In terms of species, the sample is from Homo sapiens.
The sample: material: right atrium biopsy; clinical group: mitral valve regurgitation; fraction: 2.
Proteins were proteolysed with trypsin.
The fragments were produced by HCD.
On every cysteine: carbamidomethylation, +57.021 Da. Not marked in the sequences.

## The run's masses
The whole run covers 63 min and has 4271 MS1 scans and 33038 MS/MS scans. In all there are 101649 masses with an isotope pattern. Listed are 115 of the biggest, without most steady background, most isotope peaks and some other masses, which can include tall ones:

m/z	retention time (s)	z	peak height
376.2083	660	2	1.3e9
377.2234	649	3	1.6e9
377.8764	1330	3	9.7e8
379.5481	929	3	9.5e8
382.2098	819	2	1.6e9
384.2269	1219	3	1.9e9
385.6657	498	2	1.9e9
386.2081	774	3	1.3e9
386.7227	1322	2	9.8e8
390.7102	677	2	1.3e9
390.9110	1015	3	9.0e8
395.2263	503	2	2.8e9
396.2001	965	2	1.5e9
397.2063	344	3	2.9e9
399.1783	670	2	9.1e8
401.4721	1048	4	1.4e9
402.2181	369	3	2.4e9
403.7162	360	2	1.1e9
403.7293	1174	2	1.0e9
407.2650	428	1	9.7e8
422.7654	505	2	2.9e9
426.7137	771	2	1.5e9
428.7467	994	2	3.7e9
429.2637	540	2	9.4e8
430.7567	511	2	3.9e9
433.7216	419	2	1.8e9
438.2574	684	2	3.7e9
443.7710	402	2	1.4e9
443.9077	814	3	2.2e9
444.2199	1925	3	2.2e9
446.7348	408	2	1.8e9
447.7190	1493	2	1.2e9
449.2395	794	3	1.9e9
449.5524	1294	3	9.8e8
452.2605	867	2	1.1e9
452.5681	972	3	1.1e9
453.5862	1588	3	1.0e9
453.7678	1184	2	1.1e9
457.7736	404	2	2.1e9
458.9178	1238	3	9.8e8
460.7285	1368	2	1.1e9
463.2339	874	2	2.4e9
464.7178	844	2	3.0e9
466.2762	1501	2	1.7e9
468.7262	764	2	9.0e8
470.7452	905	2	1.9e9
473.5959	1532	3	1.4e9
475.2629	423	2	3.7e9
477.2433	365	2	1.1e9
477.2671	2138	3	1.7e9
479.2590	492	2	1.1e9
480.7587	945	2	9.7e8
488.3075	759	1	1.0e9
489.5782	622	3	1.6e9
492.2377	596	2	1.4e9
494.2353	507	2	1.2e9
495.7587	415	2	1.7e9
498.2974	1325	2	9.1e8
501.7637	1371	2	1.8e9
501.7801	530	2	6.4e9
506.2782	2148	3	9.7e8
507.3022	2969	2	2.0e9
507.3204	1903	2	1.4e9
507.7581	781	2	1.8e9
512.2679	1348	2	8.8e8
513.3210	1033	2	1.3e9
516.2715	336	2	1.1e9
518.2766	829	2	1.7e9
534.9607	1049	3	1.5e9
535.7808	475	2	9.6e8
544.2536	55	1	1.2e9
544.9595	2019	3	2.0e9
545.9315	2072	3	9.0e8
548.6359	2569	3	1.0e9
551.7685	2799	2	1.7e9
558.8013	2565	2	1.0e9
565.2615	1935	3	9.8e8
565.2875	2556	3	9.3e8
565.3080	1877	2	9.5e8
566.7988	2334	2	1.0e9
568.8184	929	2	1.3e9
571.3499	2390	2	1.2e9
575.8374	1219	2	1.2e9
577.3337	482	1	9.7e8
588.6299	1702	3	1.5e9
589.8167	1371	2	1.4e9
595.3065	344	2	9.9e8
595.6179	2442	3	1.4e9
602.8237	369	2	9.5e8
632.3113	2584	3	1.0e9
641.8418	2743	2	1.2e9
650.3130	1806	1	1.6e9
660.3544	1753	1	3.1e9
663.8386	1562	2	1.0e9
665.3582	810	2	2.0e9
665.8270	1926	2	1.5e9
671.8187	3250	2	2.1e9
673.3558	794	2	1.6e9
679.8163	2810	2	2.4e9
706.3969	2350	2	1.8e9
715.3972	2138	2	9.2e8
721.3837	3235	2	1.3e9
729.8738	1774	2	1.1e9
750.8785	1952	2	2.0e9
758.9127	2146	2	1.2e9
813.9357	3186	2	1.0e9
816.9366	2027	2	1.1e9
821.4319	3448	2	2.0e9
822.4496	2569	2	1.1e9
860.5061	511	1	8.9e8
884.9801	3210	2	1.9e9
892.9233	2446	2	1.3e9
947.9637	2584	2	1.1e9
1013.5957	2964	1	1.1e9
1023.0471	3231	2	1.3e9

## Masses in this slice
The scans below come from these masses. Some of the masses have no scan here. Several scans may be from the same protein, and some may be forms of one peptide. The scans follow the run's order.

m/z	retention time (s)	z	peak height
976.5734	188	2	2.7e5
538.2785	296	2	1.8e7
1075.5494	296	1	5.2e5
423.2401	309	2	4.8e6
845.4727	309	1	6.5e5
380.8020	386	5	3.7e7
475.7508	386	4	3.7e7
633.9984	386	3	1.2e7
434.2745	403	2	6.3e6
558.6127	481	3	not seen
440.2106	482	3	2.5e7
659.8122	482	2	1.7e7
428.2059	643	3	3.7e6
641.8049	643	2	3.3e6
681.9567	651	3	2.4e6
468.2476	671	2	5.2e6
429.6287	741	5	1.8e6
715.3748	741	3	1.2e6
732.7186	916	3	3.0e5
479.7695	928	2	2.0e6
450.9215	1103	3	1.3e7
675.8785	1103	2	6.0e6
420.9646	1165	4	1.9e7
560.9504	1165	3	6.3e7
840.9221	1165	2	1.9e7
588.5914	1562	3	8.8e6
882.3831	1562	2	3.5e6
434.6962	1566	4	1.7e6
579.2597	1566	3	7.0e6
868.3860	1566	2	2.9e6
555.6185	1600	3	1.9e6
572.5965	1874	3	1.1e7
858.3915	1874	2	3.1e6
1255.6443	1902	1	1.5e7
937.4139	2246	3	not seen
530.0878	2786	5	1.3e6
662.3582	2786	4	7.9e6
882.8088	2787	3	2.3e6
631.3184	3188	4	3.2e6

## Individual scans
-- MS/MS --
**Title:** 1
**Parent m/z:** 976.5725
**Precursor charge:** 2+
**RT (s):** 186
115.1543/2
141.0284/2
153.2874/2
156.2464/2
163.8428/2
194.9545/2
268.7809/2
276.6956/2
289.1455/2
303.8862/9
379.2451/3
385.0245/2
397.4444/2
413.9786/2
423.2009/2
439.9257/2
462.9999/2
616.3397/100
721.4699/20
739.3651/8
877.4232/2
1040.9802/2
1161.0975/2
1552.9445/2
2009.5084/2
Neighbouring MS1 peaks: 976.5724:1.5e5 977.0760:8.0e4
Top hit: unidentified

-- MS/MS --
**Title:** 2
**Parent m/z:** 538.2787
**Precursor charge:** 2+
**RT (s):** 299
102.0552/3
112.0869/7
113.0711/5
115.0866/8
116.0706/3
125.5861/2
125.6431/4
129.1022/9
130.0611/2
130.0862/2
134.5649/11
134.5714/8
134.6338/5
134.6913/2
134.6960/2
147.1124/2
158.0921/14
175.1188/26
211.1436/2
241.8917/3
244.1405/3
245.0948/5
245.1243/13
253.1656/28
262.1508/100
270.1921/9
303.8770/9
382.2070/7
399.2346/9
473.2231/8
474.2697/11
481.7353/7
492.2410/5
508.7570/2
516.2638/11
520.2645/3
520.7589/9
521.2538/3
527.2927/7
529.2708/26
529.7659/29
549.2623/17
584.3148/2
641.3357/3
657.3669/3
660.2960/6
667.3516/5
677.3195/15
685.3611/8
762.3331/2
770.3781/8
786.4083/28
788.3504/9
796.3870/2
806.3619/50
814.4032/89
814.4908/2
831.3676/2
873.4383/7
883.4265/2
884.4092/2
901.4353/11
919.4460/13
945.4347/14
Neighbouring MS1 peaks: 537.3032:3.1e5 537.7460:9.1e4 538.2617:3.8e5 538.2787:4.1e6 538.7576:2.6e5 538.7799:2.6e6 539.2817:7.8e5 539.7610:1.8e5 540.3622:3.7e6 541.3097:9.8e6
Top hit: LREQGTESR [almost certain, 99%]
Assigned peaks: 102.06 immonium E, 112.09 immonium R-NH3, 158.09 y1-NH3+, 175.12 y1+, 244.14 y2-H2O+, 245.12 y2-NH3+, 253.17 b2-NH3+, 262.15 y2+, 270.19 b2+, 382.21 b3-NH3+, 399.23 b3+, 473.22 y8-NH3++, 481.74 y8++, 492.24 y4+, 527.29 b4+, 529.27 parent-H2O++, 529.77 parent-NH3++, 549.26 y5+, 584.31 b5+, 657.37 a6+, 660.30 y6-NH3+, 667.35 b6-H2O+, 677.32 y6+, 685.36 b6+, 786.41 a7+, 788.35 y7-H2O+, 796.39 b7-H2O+, 806.36 y7+, 814.40 b7+, 873.44 a8+, 883.43 b8-H2O+, 884.41 b8-NH3+, 901.44 b8+, 945.43 y8-NH3+

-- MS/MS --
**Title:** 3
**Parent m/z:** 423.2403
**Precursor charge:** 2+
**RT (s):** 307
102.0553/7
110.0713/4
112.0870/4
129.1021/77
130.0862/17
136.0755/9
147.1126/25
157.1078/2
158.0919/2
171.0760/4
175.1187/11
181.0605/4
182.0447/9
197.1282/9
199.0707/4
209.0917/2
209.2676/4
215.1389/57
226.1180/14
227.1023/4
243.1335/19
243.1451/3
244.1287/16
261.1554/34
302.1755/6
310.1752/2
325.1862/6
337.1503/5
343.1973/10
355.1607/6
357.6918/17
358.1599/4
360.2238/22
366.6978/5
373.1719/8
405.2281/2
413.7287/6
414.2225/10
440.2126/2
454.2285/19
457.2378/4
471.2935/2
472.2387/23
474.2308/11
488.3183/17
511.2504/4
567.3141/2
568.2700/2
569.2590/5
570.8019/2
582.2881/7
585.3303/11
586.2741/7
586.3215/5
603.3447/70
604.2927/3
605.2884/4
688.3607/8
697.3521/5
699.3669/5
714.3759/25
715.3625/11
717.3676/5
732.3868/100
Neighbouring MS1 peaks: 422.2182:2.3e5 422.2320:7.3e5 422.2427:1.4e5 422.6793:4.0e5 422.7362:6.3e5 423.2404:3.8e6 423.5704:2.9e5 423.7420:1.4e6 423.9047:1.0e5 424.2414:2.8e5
Top hit: IEDKVNK [almost certain, 99%]
Assigned peaks: 102.06 immonium E, 129.10 y1-H2O+, 130.09 y1-NH3+, 147.11 y1+, 215.14 a2+, 243.13 b2+, 243.15 y2-H2O+, 244.13 y2-NH3+, 261.16 y2+, 302.18 y5++, 343.20 y3-NH3+, 355.16 int(EDK-H2O), 357.69 y6-H2O++, 358.16 b3+, 360.22 y3+, 366.70 y6++, 373.17 int(EDK), 457.24 int(DKVN), 471.29 y4-NH3+, 472.24 int(EDKV), 488.32 y4+, 567.31 b5-H2O+, 586.32 y5-NH3+, 603.34 y5+, 699.37 b6+, 714.38 y6-H2O+, 715.36 y6-NH3+, 732.39 y6+

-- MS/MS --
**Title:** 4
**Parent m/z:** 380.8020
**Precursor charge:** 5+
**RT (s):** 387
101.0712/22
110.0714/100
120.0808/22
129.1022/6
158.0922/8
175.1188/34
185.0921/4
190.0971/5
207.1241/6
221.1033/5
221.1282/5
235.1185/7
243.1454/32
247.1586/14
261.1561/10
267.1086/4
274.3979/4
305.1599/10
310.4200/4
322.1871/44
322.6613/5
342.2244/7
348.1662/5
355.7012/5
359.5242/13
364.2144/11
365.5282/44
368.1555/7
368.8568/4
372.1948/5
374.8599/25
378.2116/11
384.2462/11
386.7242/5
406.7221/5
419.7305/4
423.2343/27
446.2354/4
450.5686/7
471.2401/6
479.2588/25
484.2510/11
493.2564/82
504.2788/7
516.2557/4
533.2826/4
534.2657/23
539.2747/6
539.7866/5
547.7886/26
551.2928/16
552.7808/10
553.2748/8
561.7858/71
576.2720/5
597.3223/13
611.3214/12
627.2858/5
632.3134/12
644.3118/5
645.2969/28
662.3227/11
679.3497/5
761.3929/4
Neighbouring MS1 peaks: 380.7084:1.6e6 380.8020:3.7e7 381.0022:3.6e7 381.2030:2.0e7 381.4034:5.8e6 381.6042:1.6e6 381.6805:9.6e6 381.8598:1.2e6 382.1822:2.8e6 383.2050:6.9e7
Top hit: ARRHPHTEHVQQTFR [almost certain, 99%]
Assigned peaks: 101.07 immonium Q, 110.07 immonium H, 120.08 immonium F, 158.09 y1-NH3+, 175.12 y1+, 207.12 int(HP-CO), 235.12 int(HP), 261.16 b4++, 267.11 int(EH), 305.16 y2-NH3+, 322.19 y2+, 368.16 int(HTE), 374.86 b9+++, 378.21 b6++, 384.25 b3+, 419.73 b7-H2O++, 423.23 y3+, 450.57 b11+++, 484.25 b8-H2O++, 493.26 b8++, 504.28 b4-NH3+, 533.28 y4-H2O+, 534.27 y4-NH3+, 551.29 y4+, 552.78 b9-H2O++, 553.27 b9-NH3++, 561.79 b9++, 611.32 b10++, 662.32 y5-NH3+, 679.35 y5+, 761.39 y6-NH3+

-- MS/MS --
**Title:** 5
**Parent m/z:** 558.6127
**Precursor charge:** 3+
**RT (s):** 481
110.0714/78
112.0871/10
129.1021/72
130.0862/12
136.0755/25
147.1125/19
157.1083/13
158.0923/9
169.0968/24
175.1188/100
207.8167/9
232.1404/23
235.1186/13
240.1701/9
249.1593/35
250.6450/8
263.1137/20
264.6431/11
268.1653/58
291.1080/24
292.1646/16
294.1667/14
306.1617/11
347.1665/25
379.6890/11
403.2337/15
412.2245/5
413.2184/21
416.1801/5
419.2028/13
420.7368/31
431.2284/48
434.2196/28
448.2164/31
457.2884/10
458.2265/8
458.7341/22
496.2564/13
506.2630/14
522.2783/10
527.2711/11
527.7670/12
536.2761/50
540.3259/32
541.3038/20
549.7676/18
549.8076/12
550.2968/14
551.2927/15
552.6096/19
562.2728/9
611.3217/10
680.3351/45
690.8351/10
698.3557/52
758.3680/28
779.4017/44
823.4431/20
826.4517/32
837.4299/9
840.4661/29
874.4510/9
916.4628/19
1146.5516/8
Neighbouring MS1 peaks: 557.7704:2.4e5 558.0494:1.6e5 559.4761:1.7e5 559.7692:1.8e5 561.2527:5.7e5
Top hit: RHPHTEHVQ[+0.9840]QTFR [almost certain, 98%]
Assigned peaks: 110.07 immonium H, 112.09 immonium R-NH3, 157.11 y1-H2O+, 158.09 y1-NH3+, 175.12 y1+, 264.64 b4++, 294.17 b2+, 306.16 b5-H2O++, 379.69 b6++, 448.22 b7++, 458.23 int(VQ[+0.9840]QT), 458.73 y7++, 551.29 y4+, 552.61 parent-H2O+++, 562.27 b9++, 680.34 y5+, 690.84 y11++, 758.37 b6+, 779.40 y6+, 916.46 y7+, 1146.55 y9+

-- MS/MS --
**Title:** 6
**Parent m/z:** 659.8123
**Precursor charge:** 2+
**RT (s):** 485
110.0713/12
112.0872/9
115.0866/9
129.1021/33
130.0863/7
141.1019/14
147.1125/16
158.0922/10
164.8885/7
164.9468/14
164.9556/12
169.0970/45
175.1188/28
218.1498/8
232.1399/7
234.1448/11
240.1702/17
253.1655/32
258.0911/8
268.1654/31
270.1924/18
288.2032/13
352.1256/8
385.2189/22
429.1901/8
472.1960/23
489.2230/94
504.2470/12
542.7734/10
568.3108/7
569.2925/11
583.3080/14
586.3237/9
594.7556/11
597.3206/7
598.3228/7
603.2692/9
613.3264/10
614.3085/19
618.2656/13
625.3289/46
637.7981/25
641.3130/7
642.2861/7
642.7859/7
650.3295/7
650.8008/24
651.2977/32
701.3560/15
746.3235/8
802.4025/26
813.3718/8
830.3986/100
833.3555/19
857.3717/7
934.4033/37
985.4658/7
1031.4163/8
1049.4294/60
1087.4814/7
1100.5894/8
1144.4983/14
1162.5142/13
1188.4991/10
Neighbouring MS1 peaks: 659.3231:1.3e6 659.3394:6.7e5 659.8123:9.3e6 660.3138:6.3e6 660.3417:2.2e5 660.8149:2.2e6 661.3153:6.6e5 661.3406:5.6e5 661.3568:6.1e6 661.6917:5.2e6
Top hit: IRDTSQEPCGR [almost certain, 99%]
Assigned peaks: 112.09 immonium R-NH3, 158.09 y1-NH3+, 175.12 y1+, 232.14 y2+, 253.17 b2-NH3+, 258.09 int(PC), 270.19 b2+, 385.22 b3+, 472.20 y4-NH3+, 489.22 y4+, 594.76 y10-NH3++, 603.27 y10++, 618.27 y5+, 650.80 parent-H2O++, 651.30 parent-NH3++, 701.36 b6+, 746.32 y6+, 802.40 a7+, 813.37 b7-NH3+, 830.40 b7+, 833.36 y7+, 934.40 y8+, 1031.42 y9-H2O+, 1049.43 y9+, 1087.48 b9+, 1144.50 b10+, 1188.50 y10-NH3+

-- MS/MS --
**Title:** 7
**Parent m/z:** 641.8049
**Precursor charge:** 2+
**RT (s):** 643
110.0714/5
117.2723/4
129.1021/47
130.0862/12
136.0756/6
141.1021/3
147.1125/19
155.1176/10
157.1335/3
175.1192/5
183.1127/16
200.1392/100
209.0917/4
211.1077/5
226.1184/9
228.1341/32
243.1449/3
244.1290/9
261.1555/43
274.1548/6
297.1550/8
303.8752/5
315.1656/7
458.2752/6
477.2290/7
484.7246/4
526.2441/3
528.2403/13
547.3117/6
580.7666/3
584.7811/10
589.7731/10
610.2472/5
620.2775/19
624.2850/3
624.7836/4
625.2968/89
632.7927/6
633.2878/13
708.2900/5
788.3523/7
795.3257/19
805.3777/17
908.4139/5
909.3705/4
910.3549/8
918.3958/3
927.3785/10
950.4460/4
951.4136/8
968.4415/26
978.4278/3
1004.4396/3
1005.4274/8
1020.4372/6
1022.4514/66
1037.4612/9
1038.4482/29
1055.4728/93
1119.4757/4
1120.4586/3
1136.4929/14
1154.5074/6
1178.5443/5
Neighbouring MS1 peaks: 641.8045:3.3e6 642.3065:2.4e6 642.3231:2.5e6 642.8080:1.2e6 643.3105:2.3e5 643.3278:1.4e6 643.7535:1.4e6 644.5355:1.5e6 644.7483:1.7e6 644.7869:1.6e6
Top hit: NLSYGRDTDNK [almost certain, 99%]
Assigned peaks: 129.10 y1-H2O+, 130.09 y1-NH3+, 136.08 immonium Y, 147.11 y1+, 200.14 a2+, 211.11 b2-NH3+, 228.13 b2+, 243.14 y2-H2O+, 244.13 y2-NH3+, 261.16 y2+, 297.16 b3-H2O+, 315.17 b3+, 477.23 y4+, 484.72 y8++, 528.24 y9++, 584.78 y10++, 632.79 parent-H2O++, 633.29 parent-NH3++, 788.35 y7-NH3+, 805.38 y7+, 951.41 y8-NH3+, 968.44 y8+, 1004.44 b9-H2O+, 1005.43 b9-NH3+, 1022.45 b9+, 1037.46 y9-H2O+, 1038.45 y9-NH3+, 1055.47 y9+, 1119.48 b10-NH3+, 1136.49 b10+

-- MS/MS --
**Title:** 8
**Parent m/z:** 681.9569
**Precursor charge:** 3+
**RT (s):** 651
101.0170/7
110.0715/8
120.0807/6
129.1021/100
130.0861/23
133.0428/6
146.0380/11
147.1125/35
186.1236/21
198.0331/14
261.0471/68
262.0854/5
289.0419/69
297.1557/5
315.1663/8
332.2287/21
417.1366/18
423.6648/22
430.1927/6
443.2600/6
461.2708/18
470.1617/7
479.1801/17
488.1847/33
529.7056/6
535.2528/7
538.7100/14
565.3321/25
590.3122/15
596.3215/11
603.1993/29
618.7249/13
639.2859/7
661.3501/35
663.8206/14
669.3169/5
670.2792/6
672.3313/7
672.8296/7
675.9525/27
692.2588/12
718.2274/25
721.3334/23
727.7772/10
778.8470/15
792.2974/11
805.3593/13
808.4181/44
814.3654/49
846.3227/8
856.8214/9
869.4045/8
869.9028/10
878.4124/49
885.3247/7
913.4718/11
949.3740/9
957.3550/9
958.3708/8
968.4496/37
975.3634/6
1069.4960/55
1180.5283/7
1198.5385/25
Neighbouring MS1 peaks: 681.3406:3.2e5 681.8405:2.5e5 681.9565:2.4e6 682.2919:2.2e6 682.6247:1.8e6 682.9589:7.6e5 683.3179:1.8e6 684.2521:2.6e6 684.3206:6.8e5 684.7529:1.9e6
Top hit: QN[+0.9840]GSNDSDRYSDNEEGKK [less likely, 35%] / another sequence or form [more likely than not, 65%]
Assigned peaks: 129.10 y1-H2O+, 130.09 y1-NH3+, 147.11 y1+, 297.16 int(EGK-H2O), 315.17 int(EGK), 332.23 y3+, 443.26 y4-H2O+, 461.27 y4+, 479.18 b9-H2O++, 488.18 b9++, 535.25 y9++, 590.31 y5+, 675.95 parent-H2O+++, 727.78 b13++, 792.30 b14++, 856.82 b15++, 885.32 b16++, 949.37 b17++, 957.36 b9-H2O+, 975.36 b9+, 1069.50 y9+

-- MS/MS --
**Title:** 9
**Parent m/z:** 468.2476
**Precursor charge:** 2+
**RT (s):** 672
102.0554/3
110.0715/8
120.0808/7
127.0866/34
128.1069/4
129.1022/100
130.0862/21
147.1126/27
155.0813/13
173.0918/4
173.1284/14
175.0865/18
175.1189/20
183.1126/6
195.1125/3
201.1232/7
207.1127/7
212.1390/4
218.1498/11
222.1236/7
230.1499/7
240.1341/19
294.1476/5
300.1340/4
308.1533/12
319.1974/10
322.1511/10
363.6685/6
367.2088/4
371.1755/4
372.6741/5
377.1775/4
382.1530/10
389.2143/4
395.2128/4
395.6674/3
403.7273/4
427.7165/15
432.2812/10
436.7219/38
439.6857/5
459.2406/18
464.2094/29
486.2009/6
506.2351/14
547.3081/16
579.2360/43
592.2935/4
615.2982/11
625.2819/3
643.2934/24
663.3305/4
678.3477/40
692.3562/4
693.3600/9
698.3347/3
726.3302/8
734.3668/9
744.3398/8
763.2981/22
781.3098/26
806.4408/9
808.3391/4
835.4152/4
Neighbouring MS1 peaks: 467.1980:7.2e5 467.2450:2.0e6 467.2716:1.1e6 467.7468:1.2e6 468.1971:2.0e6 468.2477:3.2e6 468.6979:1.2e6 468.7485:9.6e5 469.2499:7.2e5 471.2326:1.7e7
Top hit: EKMDLTAK [almost certain, 99%]
Assigned peaks: 102.06 a1+, 129.10 y1-H2O+, 130.09 y1-NH3+, 147.11 y1+, 201.12 y2-NH3+, 218.15 y2+, 230.15 a2+, 240.13 b2-H2O+, 319.20 y3+, 371.18 b3-H2O+, 395.21 y7-NH3++, 403.73 y7++, 432.28 y4+, 459.24 parent-H2O++, 486.20 b4-H2O+, 547.31 y5+, 678.35 y6+, 806.44 y7+

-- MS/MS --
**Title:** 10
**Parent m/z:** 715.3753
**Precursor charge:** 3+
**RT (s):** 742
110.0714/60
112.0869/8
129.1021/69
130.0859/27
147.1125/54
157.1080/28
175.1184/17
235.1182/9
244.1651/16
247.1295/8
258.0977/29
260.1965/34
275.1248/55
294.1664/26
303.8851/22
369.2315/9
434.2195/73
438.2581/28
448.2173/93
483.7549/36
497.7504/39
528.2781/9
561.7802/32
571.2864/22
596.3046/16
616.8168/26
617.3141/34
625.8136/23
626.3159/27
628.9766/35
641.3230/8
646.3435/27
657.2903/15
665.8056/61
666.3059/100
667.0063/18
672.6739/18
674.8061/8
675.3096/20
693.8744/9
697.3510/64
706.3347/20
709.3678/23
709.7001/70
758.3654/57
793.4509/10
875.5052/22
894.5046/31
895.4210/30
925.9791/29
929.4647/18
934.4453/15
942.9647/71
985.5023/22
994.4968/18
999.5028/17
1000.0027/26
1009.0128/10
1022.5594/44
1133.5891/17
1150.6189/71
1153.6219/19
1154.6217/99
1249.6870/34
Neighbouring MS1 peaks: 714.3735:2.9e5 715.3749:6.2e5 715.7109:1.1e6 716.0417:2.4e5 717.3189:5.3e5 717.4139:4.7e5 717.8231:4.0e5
Compared with scan 5, this peptide measures about 470.29 Da heavier. The peaks in common include scan 5's b2+, b6+ and b7++. Shifted by that mass, divided by the ion's charge: that scan's y5+ to 1150.62 (y9+ here), y6+ to 1249.69 (y10+ here), y7++ to 693.87 (y11++ here), y11++ to 925.98 (y15++ here).
Top hit: RHPHTEHVQQTFRTEIK [almost certain, 99%]
Assigned peaks: 110.07 immonium H, 112.09 immonium R-NH3, 129.10 y1-H2O+, 130.09 y1-NH3+, 147.11 y1+, 235.12 int(HP), 260.20 y2+, 294.17 b2+, 448.22 b7++, 497.75 b8++, 528.28 b4+, 561.78 b9++, 625.81 b10++, 626.32 b10++ M+1, 693.87 y11++, 709.37 parent-H2O+++, 709.70 parent-NH3+++, 758.37 b6+, 793.45 y6+, 894.50 y7+, 895.42 b7+, 925.98 y15++, 934.45 b15-NH3++, 942.96 b15++, 985.50 y16-H2O++, 994.50 b8+, 999.50 b16++, 1000.00 b16++ M+1, 1022.56 y8+, 1133.59 y9-NH3+, 1150.62 y9+, 1249.69 y10+

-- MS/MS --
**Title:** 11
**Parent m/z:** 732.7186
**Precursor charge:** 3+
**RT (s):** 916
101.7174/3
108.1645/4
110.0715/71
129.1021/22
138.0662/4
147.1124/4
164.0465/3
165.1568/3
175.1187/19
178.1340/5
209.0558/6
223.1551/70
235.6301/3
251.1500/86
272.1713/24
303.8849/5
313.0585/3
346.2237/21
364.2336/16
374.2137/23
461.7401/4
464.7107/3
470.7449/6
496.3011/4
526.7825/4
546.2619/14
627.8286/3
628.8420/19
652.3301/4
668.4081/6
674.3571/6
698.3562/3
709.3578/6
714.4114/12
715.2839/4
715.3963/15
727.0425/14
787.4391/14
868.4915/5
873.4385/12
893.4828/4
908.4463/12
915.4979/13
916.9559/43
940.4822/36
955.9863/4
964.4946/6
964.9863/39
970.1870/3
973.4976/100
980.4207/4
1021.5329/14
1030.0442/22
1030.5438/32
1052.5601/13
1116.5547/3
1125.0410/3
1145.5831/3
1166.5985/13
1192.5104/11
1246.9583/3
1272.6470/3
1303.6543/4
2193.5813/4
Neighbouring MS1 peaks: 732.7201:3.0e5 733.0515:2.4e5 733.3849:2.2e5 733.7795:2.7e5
Top hit: HLISSLQNHNHQLKGDAQR [almost certain, 99%]
Assigned peaks: 110.07 immonium H, 175.12 y1+, 223.16 a2+, 251.15 b2+, 346.22 b3-H2O+, 364.23 b3+, 374.21 y3+, 526.78 y9++, 546.26 y5+, 652.33 y11++, 674.36 y6+, 709.36 y12++, 727.04 parent-NH3+++, 787.44 y7+, 873.44 y15++, 893.48 b8+, 908.45 y16-NH3++, 915.50 y8+, 916.96 y16++, 964.49 y17-H2O++, 964.99 y17-NH3++, 973.50 y17++, 1021.53 y18-NH3++, 1030.04 y18++, 1030.54 b9+, 1052.56 y9+, 1166.60 y10+, 1303.65 y11+

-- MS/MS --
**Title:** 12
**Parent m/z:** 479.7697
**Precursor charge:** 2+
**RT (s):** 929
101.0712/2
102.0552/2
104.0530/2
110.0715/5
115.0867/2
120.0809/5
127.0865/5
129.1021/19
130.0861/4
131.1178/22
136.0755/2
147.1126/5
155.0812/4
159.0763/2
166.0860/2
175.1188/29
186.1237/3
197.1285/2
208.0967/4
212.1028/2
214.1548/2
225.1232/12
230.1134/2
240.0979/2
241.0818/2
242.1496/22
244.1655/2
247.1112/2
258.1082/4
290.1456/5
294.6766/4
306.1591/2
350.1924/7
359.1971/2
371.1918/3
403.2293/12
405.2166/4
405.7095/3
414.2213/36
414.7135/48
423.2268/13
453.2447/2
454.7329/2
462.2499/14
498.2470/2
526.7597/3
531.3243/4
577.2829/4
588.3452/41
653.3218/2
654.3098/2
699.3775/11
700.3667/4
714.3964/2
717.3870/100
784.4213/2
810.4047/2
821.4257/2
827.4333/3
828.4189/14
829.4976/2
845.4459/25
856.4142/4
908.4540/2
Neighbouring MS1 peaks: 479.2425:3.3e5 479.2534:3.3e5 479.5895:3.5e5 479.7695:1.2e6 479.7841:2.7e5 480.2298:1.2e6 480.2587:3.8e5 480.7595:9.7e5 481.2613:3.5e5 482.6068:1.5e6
Top hit: IQEGKLDR [almost certain, 99%]
Assigned peaks: 101.07 immonium Q, 102.06 immonium E, 175.12 y1+, 186.12 int(GK), 214.15 a2+, 225.12 b2-NH3+, 230.11 int(QE-CO), 240.10 int(QE-H2O), 242.15 b2+, 258.11 int(QE), 290.15 y2+, 294.68 y5++, 350.19 y6-H2O++, 359.20 y6++, 371.19 b3+, 403.23 y3+, 414.22 y7-H2O++, 414.71 y7-NH3++, 423.23 y7++, 531.32 y4+, 588.35 y5+, 699.38 y6-H2O+, 700.37 y6-NH3+, 717.39 y6+, 784.42 b7+, 827.43 y7-H2O+, 828.42 y7-NH3+, 845.45 y7+

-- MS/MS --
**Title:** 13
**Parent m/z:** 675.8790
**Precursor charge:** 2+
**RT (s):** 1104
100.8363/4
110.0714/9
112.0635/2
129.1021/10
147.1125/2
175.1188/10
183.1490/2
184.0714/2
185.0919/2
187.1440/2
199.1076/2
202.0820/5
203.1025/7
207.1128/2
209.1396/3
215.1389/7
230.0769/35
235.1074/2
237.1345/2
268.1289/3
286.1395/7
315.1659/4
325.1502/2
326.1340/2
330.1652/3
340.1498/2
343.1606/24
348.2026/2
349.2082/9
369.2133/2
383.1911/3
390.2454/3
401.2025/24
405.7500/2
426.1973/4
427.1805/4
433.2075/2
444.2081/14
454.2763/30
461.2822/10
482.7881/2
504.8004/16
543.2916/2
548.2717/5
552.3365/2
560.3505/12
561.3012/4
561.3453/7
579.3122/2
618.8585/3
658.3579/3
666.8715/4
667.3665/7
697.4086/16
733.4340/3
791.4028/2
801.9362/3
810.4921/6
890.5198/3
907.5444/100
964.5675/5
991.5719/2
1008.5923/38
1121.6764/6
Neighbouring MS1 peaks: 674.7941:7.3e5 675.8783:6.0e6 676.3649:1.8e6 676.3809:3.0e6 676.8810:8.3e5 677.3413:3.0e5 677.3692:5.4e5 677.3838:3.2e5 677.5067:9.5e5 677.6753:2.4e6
Top hit: NDITPLHVASKR [almost certain, 99%]
Assigned peaks: 110.07 immonium H, 175.12 y1+, 187.14 int(IT-CO), 199.11 int(TP), 202.08 a2+, 209.14 int(HV-CO), 215.14 int(IT), 230.08 b2+, 237.13 int(HV), 315.17 a3+, 325.15 b3-H2O+, 326.13 b3-NH3+, 330.17 int(DIT), 343.16 b3+, 348.20 int(PLH), 349.21 y6++, 390.25 y3+, 405.75 y7++, 426.20 b4-H2O+, 427.18 b4-NH3+, 444.21 b4+, 454.28 y8++, 461.28 y4+, 504.80 y9++, 552.34 y10-H2O++, 560.35 y5+, 561.35 y10++, 618.86 y11++, 666.87 parent-H2O++, 667.37 parent-NH3++, 697.41 y6+, 791.40 b7+, 810.49 y7+, 890.52 y8-NH3+, 907.54 y8+, 991.57 y9-NH3+, 1008.59 y9+, 1121.68 y10+

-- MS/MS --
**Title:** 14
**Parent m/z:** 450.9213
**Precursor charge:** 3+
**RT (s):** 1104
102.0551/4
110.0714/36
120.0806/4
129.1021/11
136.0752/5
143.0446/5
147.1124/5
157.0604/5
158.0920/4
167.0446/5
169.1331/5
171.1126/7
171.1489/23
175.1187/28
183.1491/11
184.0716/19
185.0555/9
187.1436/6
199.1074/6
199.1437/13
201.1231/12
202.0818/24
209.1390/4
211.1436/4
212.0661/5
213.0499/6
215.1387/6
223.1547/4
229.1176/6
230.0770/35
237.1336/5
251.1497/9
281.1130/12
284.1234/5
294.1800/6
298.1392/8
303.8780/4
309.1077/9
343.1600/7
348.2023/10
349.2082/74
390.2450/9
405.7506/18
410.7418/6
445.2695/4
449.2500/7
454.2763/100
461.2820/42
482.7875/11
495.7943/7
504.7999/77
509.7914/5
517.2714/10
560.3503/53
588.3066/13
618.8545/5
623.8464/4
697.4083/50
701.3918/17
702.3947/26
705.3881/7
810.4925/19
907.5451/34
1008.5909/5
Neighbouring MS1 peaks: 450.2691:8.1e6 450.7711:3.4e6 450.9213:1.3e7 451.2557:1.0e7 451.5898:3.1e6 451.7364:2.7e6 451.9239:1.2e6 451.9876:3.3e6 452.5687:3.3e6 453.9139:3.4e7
Same neutral mass as scan 13, at another charge and at about the same time. Shared peaks include that scan's y6++, y7+, y7++, y8+, y8++, y9+, y9++ and y11++.
Top hit: NDITPLHVASKR [almost certain, 99%]
Assigned peaks: 110.07 immonium H, 158.09 y1-NH3+, 171.11 int(VA), 175.12 y1+, 183.15 int(PL-CO), 187.14 int(IT-CO), 199.11 int(TP), 201.12 int(DI-CO), 202.08 a2+, 209.14 int(HV-CO), 211.14 int(PL), 212.07 b2-H2O+, 213.05 b2-NH3+, 215.14 int(IT), 223.15 int(LH-CO), 229.12 int(DI), 230.08 b2+, 237.13 int(HV), 251.15 int(LH), 343.16 b3+, 348.20 int(PLH), 349.21 y6++, 390.25 y3+, 405.75 y7++, 445.27 y8-H2O++, 449.25 int(TPLH), 454.28 y8++, 461.28 y4+, 495.79 y9-H2O++, 504.80 y9++, 560.35 y5+, 618.85 y11++, 697.41 y6+, 810.49 y7+, 907.55 y8+, 1008.59 y9+

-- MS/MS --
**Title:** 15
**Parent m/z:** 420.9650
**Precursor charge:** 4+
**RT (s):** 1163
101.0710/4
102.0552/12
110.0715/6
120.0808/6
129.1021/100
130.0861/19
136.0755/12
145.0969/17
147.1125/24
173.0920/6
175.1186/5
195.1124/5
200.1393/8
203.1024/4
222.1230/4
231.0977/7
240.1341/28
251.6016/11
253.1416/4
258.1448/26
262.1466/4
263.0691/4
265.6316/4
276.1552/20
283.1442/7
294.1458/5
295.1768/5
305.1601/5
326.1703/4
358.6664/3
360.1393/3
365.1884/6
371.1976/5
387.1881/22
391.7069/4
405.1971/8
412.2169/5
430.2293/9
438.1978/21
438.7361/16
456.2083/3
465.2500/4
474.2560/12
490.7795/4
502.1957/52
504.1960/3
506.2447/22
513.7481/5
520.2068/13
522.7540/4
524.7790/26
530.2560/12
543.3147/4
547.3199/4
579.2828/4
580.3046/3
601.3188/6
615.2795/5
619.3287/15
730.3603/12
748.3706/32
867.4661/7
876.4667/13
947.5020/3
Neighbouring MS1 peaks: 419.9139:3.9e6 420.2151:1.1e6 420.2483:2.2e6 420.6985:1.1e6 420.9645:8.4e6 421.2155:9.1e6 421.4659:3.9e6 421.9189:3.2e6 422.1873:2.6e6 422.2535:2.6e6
Top hit: EKM[+15.9949]DLTAKELTEEK [almost certain, 99%]
Assigned peaks: 102.06 a1+, 129.10 y1-H2O+, 130.09 y1-NH3+, 145.10 int(TA-CO), 147.11 y1+, 173.09 int(TA), 200.14 int(AK), 203.10 y3++, 231.10 int(TE), 240.13 b2-H2O+, 251.60 b4-H2O++, 258.14 b2+, 263.07 int(M[+15.9949]D), 276.16 y2+, 358.67 b6-H2O++, 360.14 int(TEE), 387.19 y3-H2O+, 405.20 y3+, 430.23 int(TAKE), 438.74 y7++, 456.21 b4-CH4SO+, 465.25 y8-H2O++, 474.26 y8++, 502.20 b4-H2O+, 506.24 y4+, 520.21 b4+, 522.75 b9-H2O++, 524.78 y9++, 601.32 y5-H2O+, 615.28 b5-H2O+, 619.33 y5+, 730.36 y6-H2O+, 748.37 y6+, 876.47 y7+, 947.50 y8+

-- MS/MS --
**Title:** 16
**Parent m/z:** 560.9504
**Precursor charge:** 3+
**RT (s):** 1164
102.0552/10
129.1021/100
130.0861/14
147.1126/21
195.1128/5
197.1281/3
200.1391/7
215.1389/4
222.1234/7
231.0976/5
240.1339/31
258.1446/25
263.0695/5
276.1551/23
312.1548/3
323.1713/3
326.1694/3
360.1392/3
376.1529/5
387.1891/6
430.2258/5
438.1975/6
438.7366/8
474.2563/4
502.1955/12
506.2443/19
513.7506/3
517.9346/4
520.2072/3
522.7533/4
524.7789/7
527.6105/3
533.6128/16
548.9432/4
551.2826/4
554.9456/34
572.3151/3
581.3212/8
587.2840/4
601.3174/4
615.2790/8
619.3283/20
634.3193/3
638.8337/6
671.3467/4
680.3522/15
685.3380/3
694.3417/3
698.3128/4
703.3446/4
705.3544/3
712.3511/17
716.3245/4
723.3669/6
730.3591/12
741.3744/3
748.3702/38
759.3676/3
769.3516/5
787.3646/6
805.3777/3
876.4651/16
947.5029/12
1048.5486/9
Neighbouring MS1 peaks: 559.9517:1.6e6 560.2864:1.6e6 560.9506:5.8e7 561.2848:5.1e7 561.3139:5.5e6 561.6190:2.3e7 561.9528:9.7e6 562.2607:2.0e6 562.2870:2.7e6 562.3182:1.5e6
Same neutral mass as scan 15, at another charge and at about the same time. Shared peaks include that scan's y4+, y5+, y6+, y7+, y7++, y8+, y8++ and y9++.
Top hit: EKM[+15.9949]DLTAKELTEEK [almost certain, 99%]
Assigned peaks: 102.06 a1+, 129.10 y1-H2O+, 130.09 y1-NH3+, 147.11 y1+, 197.13 int(LT-H2O), 200.14 int(AK), 215.14 int(LT), 231.10 int(TE), 240.13 b2-H2O+, 258.14 b2+, 263.07 int(M[+15.9949]D), 276.16 y2+, 360.14 int(TEE), 376.15 int(M[+15.9949]DL), 387.19 y3-H2O+, 430.23 y7-NH3++, 438.74 y7++, 474.26 y8++, 502.20 b4-H2O+, 506.24 y4+, 517.93 y13+++, 520.21 b4+, 522.75 b9-H2O++, 524.78 y9++, 554.95 parent-H2O+++, 572.32 y10-H2O++, 581.32 y10++, 601.32 y5-H2O+, 615.28 b5-H2O+, 619.33 y5+, 680.35 y12-CH4SO++, 694.34 b12-H2O++, 703.34 b12++, 712.35 y12++, 716.32 b6-H2O+, 730.36 y6-H2O+, 741.37 b7-CH4SO+, 748.37 y6+, 787.36 b7-H2O+, 805.38 b7+, 876.47 y7+, 947.50 y8+, 1048.55 y9+

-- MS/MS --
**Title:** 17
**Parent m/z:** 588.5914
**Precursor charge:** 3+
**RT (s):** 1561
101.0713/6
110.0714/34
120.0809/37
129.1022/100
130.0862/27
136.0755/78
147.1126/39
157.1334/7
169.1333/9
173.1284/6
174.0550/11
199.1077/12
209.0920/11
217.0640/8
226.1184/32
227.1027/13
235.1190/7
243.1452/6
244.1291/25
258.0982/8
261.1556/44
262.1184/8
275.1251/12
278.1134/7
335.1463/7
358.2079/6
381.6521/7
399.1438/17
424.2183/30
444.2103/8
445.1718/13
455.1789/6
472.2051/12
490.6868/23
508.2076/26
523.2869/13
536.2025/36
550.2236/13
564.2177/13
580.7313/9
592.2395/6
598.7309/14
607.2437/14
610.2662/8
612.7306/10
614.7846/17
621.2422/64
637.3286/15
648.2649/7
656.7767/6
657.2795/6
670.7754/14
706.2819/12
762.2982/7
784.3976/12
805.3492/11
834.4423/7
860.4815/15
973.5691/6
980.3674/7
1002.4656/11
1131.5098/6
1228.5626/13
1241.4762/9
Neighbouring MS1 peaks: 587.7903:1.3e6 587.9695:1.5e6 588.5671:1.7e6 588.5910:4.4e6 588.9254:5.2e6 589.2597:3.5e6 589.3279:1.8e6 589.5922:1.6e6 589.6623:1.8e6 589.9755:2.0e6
Top hit: M[+15.9949]NHHPEW[+31.9898]FNVYNK [highly likely, 90%]
Assigned peaks: 110.07 immonium H, 120.08 immonium F, 129.10 y1-H2O+, 130.09 y1-NH3+, 136.08 immonium Y, 147.11 y1+, 199.11 int(PE-CO), 209.09 int(PE-H2O), 227.10 int(PE), 235.12 int(HP), 243.15 y2-H2O+, 244.13 y2-NH3+, 261.16 y2+, 262.12 int(FN), 275.13 int(HH), 278.11 int(YN), 335.15 b3-CH4SO+, 381.65 b6++, 399.14 b3+, 424.22 y3+, 445.17 int(PEW[+31.9898]), 472.21 b4-CH4SO+, 490.69 b7++, 508.21 a4+, 523.29 y4+, 536.20 b4+, 564.22 b8++, 592.24 int(PEW[+31.9898]F), 612.73 b9-NH3++, 614.78 y9++, 621.24 b9++, 637.33 y5+, 670.78 b10++, 706.28 int(PEW[+31.9898]FN), 762.30 b6+, 784.40 y6+, 805.35 int(PEW[+31.9898]FNV), 980.37 b7+, 1002.47 y7+, 1131.51 y8+, 1228.56 y9+, 1241.48 b9+

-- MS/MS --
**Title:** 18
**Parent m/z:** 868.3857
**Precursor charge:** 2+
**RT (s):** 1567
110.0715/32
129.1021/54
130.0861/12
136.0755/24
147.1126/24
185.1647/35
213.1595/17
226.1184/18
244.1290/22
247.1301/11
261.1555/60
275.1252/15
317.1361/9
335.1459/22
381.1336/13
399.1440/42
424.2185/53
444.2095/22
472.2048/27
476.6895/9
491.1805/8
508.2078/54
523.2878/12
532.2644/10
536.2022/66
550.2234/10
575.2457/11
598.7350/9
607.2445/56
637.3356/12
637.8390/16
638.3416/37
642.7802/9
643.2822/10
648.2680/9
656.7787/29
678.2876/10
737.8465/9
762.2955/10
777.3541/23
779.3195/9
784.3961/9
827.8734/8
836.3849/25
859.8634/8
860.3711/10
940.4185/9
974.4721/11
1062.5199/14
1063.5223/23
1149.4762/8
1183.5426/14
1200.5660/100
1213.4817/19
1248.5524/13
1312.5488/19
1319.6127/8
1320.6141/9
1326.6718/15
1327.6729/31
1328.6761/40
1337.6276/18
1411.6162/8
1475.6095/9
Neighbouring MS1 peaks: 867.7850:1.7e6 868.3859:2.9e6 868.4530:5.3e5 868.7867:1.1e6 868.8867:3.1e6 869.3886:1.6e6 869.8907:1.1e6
Against scan 17, the neutral mass is about 28.00 Da lighter. Recurring here: that scan's b4+, b6+, y1+, y2+, y3+, y4+, y5+ and y6+. Shifted by that mass, divided by the ion's charge: that scan's b7++ to 476.69, b8++ to 550.22, b9+ to 1213.48, b9++ to 607.24, b10++ to 656.78.
Top hit: M[+15.9949]NHHPEW[+3.9949]FNVYNK [highly likely, 90%]
Assigned peaks: 110.07 immonium H, 129.10 y1-H2O+, 130.09 y1-NH3+, 136.08 immonium Y, 147.11 y1+, 244.13 y2-NH3+, 247.13 int(HH-CO), 261.16 y2+, 275.13 int(HH), 335.15 b3-CH4SO+, 381.13 b3-H2O+, 399.14 b3+, 424.22 y3+, 472.20 b4-CH4SO+, 476.69 b7++, 508.21 a4+, 523.29 y4+, 536.20 b4+, 550.22 b8++, 598.74 b9-NH3++, 607.24 b9++, 637.34 y5+, 648.27 b10-NH3++, 656.78 b10++, 678.29 int(PEW[+3.9949]FN), 737.85 y11++, 762.30 b6+, 777.35 int(PEW[+3.9949]FNV), 784.40 y6+, 836.38 parent-CH4SO++, 859.86 parent-NH3++, 860.37 parent-NH3++ M+1, 974.47 y7+, 1183.54 y9-NH3+, 1200.57 y9+, 1213.48 b9+, 1248.55 b10-CH4SO+, 1312.55 b10+, 1319.61 y10-H2O+, 1320.61 y10-H2O+ M+1, 1337.63 y10+, 1411.62 b11-CH4SO+, 1475.61 b11+

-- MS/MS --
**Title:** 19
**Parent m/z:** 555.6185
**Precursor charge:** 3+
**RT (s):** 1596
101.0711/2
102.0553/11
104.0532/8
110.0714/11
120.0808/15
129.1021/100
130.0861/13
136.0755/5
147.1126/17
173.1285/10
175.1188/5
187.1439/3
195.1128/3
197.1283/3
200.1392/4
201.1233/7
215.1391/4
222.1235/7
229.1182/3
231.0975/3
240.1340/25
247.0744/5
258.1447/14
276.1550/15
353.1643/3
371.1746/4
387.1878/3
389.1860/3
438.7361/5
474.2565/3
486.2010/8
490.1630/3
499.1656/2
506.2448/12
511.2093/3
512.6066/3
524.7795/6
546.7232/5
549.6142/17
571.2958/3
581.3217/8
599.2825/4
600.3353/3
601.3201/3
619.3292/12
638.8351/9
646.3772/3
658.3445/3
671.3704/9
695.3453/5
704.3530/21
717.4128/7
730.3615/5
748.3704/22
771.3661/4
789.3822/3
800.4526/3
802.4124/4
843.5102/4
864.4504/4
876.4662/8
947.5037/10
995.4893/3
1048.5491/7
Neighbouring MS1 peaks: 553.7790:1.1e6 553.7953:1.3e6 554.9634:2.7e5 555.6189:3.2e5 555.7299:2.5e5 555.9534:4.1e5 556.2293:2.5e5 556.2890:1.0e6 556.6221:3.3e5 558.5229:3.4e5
Compared with scan 16, the neutral mass is about 16.00 Da lighter. Shared peaks include scan 16's y6+, y7+, y7++, y8+, y8++, y9+, y9++ and y10++. Shifted by that mass, divided by the ion's charge: that scan's b7+ to 789.38, b12++ to 695.35, y12++ to 704.35, y13+++ to 512.61.
Top hit: EKMDLTAKELTEEK [almost certain, 99%]
Assigned peaks: 102.06 a1+, 104.05 immonium M, 129.10 y1-H2O+, 130.09 y1-NH3+, 147.11 y1+, 187.14 int(LT-CO), 197.13 int(LT-H2O), 201.12 int(DL-CO), 215.14 int(LT), 229.12 int(DL), 231.10 int(TE), 240.13 b2-H2O+, 247.07 int(MD), 258.14 b2+, 276.16 y2+, 371.17 b3-H2O+, 387.19 y3-H2O+, 389.19 b3+, 438.74 y7++, 474.26 y8++, 486.20 b4-H2O+, 506.24 y4+, 512.61 y13+++, 524.78 y9++, 549.61 parent-H2O+++, 571.30 b10-H2O++, 581.32 y10++, 599.28 b5-H2O+, 601.32 y5-H2O+, 619.33 y5+, 638.84 y11++, 695.35 b12++, 704.35 y12++, 730.36 y6-H2O+, 748.37 y6+, 771.37 b7-H2O+, 789.38 b7+, 876.47 y7+, 947.50 y8+, 1048.55 y9+
Likely interfering peptide: KAITDAAMM[+15.9949]AEELKK [z=3] - 200.14 b2+, 600.34 b6+, 646.38 y5+, 671.37 b7+, 717.41 y6+, 802.41 b8+, 864.45 y7+, 995.49 y8+

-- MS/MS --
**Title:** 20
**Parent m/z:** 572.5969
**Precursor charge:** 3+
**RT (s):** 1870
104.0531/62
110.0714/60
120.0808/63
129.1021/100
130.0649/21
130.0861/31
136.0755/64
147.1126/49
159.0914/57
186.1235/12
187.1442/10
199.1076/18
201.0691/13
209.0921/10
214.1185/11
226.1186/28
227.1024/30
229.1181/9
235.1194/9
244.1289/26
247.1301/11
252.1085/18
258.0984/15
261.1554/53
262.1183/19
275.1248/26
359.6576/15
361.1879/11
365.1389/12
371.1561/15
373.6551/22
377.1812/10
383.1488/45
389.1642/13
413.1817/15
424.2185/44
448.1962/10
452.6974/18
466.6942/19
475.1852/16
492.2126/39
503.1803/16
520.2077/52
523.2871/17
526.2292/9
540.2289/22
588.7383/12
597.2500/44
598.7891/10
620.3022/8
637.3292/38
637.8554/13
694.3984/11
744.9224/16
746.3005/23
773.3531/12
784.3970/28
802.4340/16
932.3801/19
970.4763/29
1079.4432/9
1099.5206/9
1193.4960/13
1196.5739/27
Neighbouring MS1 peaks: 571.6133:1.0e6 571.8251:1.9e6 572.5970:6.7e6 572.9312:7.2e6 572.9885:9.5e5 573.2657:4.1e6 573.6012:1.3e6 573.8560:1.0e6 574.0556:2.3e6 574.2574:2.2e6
Relative to scan 18, the neutral mass is about 19.99 Da lighter. The peaks in common include that scan's y1+, y2+, y3+, y4+, y5+ and y6+. Shifted by that mass, divided by the ion's charge: scan 18's b7++ to 466.69, b8++ to 540.23, b9+ to 1193.50, b9++ to 597.25.
Top hit: MNHHPEWFNVYNK [almost certain, 99%]
Assigned peaks: 104.05 immonium M, 110.07 immonium H, 120.08 immonium F, 129.10 y1-H2O+, 130.09 y1-NH3+, 136.08 immonium Y, 147.11 y1+, 159.09 immonium W, 186.12 int(NV-CO), 199.11 int(PE-CO), 209.09 int(PE-H2O), 214.12 int(NV), 227.10 int(PE), 235.12 int(HP), 244.13 y2-NH3+, 247.13 int(HH-CO), 252.11 int(NH), 261.16 y2+, 262.12 int(FN), 275.12 int(HH), 361.19 int(FNV), 365.14 b3-H2O+, 373.66 b6++, 377.18 int(NVY), 383.15 b3+, 389.16 int(NHH), 413.18 int(PEW), 424.22 y3+, 448.20 int(WFN), 466.69 b7++, 492.21 a4+, 503.18 b4-NH3+, 520.21 b4+, 523.29 y4+, 540.23 b8++, 588.74 b9-NH3++, 597.25 b9++, 598.79 y9++, 620.30 y5-NH3+, 637.33 y5+, 746.30 b6+, 784.40 y6+, 932.38 b7+, 970.48 y7+, 1079.44 b8+, 1099.52 y8+, 1193.50 b9+, 1196.57 y9+

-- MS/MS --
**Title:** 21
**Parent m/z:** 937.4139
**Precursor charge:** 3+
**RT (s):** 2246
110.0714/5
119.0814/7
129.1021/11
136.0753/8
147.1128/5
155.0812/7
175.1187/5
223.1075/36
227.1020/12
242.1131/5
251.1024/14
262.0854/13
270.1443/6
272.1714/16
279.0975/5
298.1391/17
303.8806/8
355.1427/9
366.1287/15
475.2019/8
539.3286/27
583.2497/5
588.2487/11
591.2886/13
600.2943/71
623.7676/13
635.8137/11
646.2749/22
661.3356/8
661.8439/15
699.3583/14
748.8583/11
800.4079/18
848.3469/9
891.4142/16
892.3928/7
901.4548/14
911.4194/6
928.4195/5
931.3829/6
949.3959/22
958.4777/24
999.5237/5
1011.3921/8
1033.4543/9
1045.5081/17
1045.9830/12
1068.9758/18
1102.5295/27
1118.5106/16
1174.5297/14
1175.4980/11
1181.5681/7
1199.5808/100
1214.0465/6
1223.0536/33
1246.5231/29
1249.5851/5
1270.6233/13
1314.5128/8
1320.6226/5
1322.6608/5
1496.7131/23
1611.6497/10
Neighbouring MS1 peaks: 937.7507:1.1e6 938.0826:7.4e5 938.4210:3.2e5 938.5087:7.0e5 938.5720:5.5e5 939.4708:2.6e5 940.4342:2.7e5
Top hit: SYDPPCPGHW[+15.9949]TPEAPGSGTTCPGLPR [more likely than not, 65%] / SYDPPCP[+15.9949]GHWTPEAPGSGTTCPGLPR [less likely, 10%] / another sequence or form [less likely, 25%]
The doubt is over which residue is modified.
Assigned peaks, taking the likeliest candidate: 110.07 immonium H, 136.08 immonium Y, 155.08 int(PG), 175.12 y1+, 223.11 a2+, 227.10 int(PE), 242.11 int(PGS), 251.10 b2+, 262.09 int(TC), 272.17 y2+, 279.10 int(YD), 298.14 int(PEA), 355.14 int(PPC), 366.13 b3+, 539.33 y5+, 591.29 y12-H2O++, 600.29 y12++, 635.81 y13++, 646.27 int(PPCPGH), 699.36 y6+, 748.86 y15++, 800.41 y7+, 891.41 y17-H2O++, 901.45 y8+, 958.48 y9+, 1011.39 b9+, 1045.51 y10+, 1045.98 y20++, 1102.53 y11+, 1174.53 y22++, 1181.57 y12-H2O+, 1199.58 y12+, 1214.05 y23-H2O++, 1223.05 y23++, 1270.62 y13+, 1314.51 b11+, 1496.71 y15+, 1611.65 b14+

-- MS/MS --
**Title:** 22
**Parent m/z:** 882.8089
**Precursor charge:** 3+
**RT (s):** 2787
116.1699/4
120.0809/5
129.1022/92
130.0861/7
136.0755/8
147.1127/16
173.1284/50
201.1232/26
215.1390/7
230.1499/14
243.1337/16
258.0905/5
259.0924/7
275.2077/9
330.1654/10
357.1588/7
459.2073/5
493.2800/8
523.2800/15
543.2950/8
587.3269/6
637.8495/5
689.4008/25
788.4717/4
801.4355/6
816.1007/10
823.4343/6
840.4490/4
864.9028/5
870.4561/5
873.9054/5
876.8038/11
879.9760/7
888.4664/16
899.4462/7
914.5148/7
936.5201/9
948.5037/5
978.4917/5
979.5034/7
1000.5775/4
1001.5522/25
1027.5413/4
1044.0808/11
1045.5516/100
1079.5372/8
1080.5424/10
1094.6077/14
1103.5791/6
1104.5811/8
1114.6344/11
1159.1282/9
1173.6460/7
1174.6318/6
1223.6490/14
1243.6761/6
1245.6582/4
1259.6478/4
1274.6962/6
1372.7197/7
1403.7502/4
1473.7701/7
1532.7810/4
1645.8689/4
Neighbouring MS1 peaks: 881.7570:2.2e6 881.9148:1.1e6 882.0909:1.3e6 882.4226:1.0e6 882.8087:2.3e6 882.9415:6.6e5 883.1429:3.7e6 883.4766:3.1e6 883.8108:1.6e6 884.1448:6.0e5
Top hit: SLEETSKLIIEETKPCVPVSMKK [almost certain, 99%]
Assigned peaks: 129.10 y1-H2O+, 130.09 y1-NH3+, 147.11 y1+, 173.13 a2+, 201.12 b2+, 215.14 int(LE-CO), 230.15 int(TK), 243.13 int(LE), 258.09 int(PC), 259.09 int(EE), 275.21 y2+, 330.17 b3+, 357.16 int(PCV), 459.21 b4+, 493.28 y4+, 523.28 y9++, 543.30 int(PVSMK), 587.33 y10++, 637.85 y11++, 689.40 y6+, 788.47 y7+, 801.44 b14++, 816.10 y21+++, 823.43 y14++, 870.46 b8-H2O+, 876.80 parent-H2O+++, 879.98 y15++, 888.47 b8+, 936.52 y16++, 948.50 y8+, 979.50 b17++, 1001.55 b9+, 1027.54 y9-H2O+, 1044.08 y18++, 1045.55 y9+, 1094.61 y19++, 1114.63 b10+, 1159.13 y20++, 1173.65 y10+, 1223.65 y21++, 1243.68 b11+, 1274.70 y11+, 1372.72 b12+, 1403.75 y12+, 1473.77 b13+, 1532.78 y13+, 1645.87 y14+

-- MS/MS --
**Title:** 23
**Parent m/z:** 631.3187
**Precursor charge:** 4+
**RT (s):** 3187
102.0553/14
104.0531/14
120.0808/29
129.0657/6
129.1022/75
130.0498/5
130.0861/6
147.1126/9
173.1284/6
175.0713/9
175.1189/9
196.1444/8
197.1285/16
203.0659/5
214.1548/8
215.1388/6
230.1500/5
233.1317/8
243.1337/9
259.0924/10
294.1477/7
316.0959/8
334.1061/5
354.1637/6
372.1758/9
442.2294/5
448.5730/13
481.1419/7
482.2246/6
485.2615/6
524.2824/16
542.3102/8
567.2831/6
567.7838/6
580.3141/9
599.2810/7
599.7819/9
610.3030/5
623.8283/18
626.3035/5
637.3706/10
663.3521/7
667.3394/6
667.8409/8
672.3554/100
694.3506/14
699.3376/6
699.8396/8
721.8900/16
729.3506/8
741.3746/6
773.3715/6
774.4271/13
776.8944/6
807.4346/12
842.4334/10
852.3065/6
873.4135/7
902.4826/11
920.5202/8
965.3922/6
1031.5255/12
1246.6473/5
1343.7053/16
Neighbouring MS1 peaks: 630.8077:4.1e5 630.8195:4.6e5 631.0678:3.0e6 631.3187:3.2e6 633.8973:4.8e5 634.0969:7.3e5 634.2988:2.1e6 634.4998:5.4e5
Top hit: DSMM[+15.9949]IEELLVPSKEQHLTFTR via the M+2 peak [almost certain, 98%]
Assigned peaks: 102.06 immonium E, 104.05 immonium M, 120.08 immonium F, 175.07 a2+, 175.12 y1+, 197.13 int(VP), 203.07 b2+, 215.14 int(LT), 243.13 int(IE), 259.09 int(EE), 316.10 b3-H2O+, 334.11 b3+, 354.16 int(IEE-H2O), 372.18 int(IEE), 442.23 int(PSKE), 448.57 y11+++, 481.14 b4+, 485.26 int(IEEL), 524.28 y4+, 580.31 y9++, 623.83 y10++, 637.37 y5+, 663.35 y11-H2O++, 672.36 y11++, 721.89 y12++, 774.43 y6+, 852.31 b7+, 902.48 y7+, 965.39 b8+, 1031.53 y8+, 1246.65 y10+, 1343.71 y11+

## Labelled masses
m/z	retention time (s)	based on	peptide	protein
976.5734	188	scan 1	unlabelled	-
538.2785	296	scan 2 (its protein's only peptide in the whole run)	LREQGTESR	TMPO (rests on one peptide)
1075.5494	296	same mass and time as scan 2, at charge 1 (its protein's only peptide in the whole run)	LREQGTESR	TMPO (rests on one peptide)
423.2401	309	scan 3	IEDKVNK	MYOM3
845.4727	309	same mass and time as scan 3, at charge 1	IEDKVNK	MYOM3
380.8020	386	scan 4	ARRHPHTEHVQQTFR	HSPB7
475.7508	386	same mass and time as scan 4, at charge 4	ARRHPHTEHVQQTFR	HSPB7
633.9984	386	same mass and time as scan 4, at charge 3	ARRHPHTEHVQQTFR	HSPB7
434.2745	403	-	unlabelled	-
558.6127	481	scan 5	RHPHTEHVQ[+0.9840]QTFR	HSPB7
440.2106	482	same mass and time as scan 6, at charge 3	IRDTSQEPCGR	ANK3
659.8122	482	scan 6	IRDTSQEPCGR	ANK3
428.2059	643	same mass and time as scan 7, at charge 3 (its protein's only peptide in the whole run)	NLSYGRDTDNK	ARVCF (rests on one peptide)
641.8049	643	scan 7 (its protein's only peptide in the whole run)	NLSYGRDTDNK	ARVCF (rests on one peptide)
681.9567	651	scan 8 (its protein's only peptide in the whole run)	QN[+0.9840]GSNDSDRYSDNEEGKK (only a guess)	TMPO, if the peptide is right (rests on one peptide)
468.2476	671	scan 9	EKMDLTAK	MDH1
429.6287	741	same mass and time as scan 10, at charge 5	RHPHTEHVQQTFRTEIK	HSPB7
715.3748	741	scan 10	RHPHTEHVQQTFRTEIK	HSPB7
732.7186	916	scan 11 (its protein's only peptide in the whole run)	HLISSLQNHNHQLKGDAQR	RNF40 (rests on one peptide)
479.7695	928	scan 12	IQEGKLDR	NDUFB4
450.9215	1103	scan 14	NDITPLHVASKR	ANK3
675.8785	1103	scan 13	NDITPLHVASKR	ANK3
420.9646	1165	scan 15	EKM[+15.9949]DLTAKELTEEK	MDH1
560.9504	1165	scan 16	EKM[+15.9949]DLTAKELTEEK	MDH1
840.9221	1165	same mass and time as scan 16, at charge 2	EKM[+15.9949]DLTAKELTEEK	MDH1
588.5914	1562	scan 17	M[+15.9949]NHHPEW[+31.9898]FNVYNK	PCBD2
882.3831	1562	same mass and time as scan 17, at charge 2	M[+15.9949]NHHPEW[+31.9898]FNVYNK	PCBD2
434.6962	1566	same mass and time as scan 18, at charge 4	M[+15.9949]NHHPEW[+3.9949]FNVYNK	PCBD2
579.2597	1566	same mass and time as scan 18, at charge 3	M[+15.9949]NHHPEW[+3.9949]FNVYNK	PCBD2
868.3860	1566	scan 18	M[+15.9949]NHHPEW[+3.9949]FNVYNK	PCBD2
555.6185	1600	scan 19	EKMDLTAKELTEEK	MDH1
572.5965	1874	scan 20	MNHHPEWFNVYNK	PCBD2
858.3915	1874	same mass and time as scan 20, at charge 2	MNHHPEWFNVYNK	PCBD2
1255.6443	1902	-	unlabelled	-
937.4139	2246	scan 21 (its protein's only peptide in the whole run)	SYDPPCPGHW[+15.9949]TPEAPGSGTTCPGLPR (uncertain)	NOL3, if the peptide is right (rests on one peptide)
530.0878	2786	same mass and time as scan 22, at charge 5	SLEETSKLIIEETKPCVPVSMKK	ANK3
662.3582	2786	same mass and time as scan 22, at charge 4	SLEETSKLIIEETKPCVPVSMKK	ANK3
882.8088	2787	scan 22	SLEETSKLIIEETKPCVPVSMKK	ANK3
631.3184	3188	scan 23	DSMM[+15.9949]IEELLVPSKEQHLTFTR via the M+2 peak	ANK3

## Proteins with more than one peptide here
- Scans 4, 5 and 10: 3 peptides of Heat shock protein beta-7 (HSPB7, Q9UBY9). These scans cover residues 151-169 of its 170 residues.
- Scans 6, 13, 14, 22 and 23: 4 peptides of Ankyrin-3 (ANK3, Q12955). These scans cover residues 267-278, 933-953, 1401-1411 and 4306-4328 of its 4377 residues.
- Scans 9, 15, 16 and 19: 2 peptides of Malate dehydrogenase, cytoplasmic (MDH1, P40925). These scans cover residues 311-324 of its 334 residues.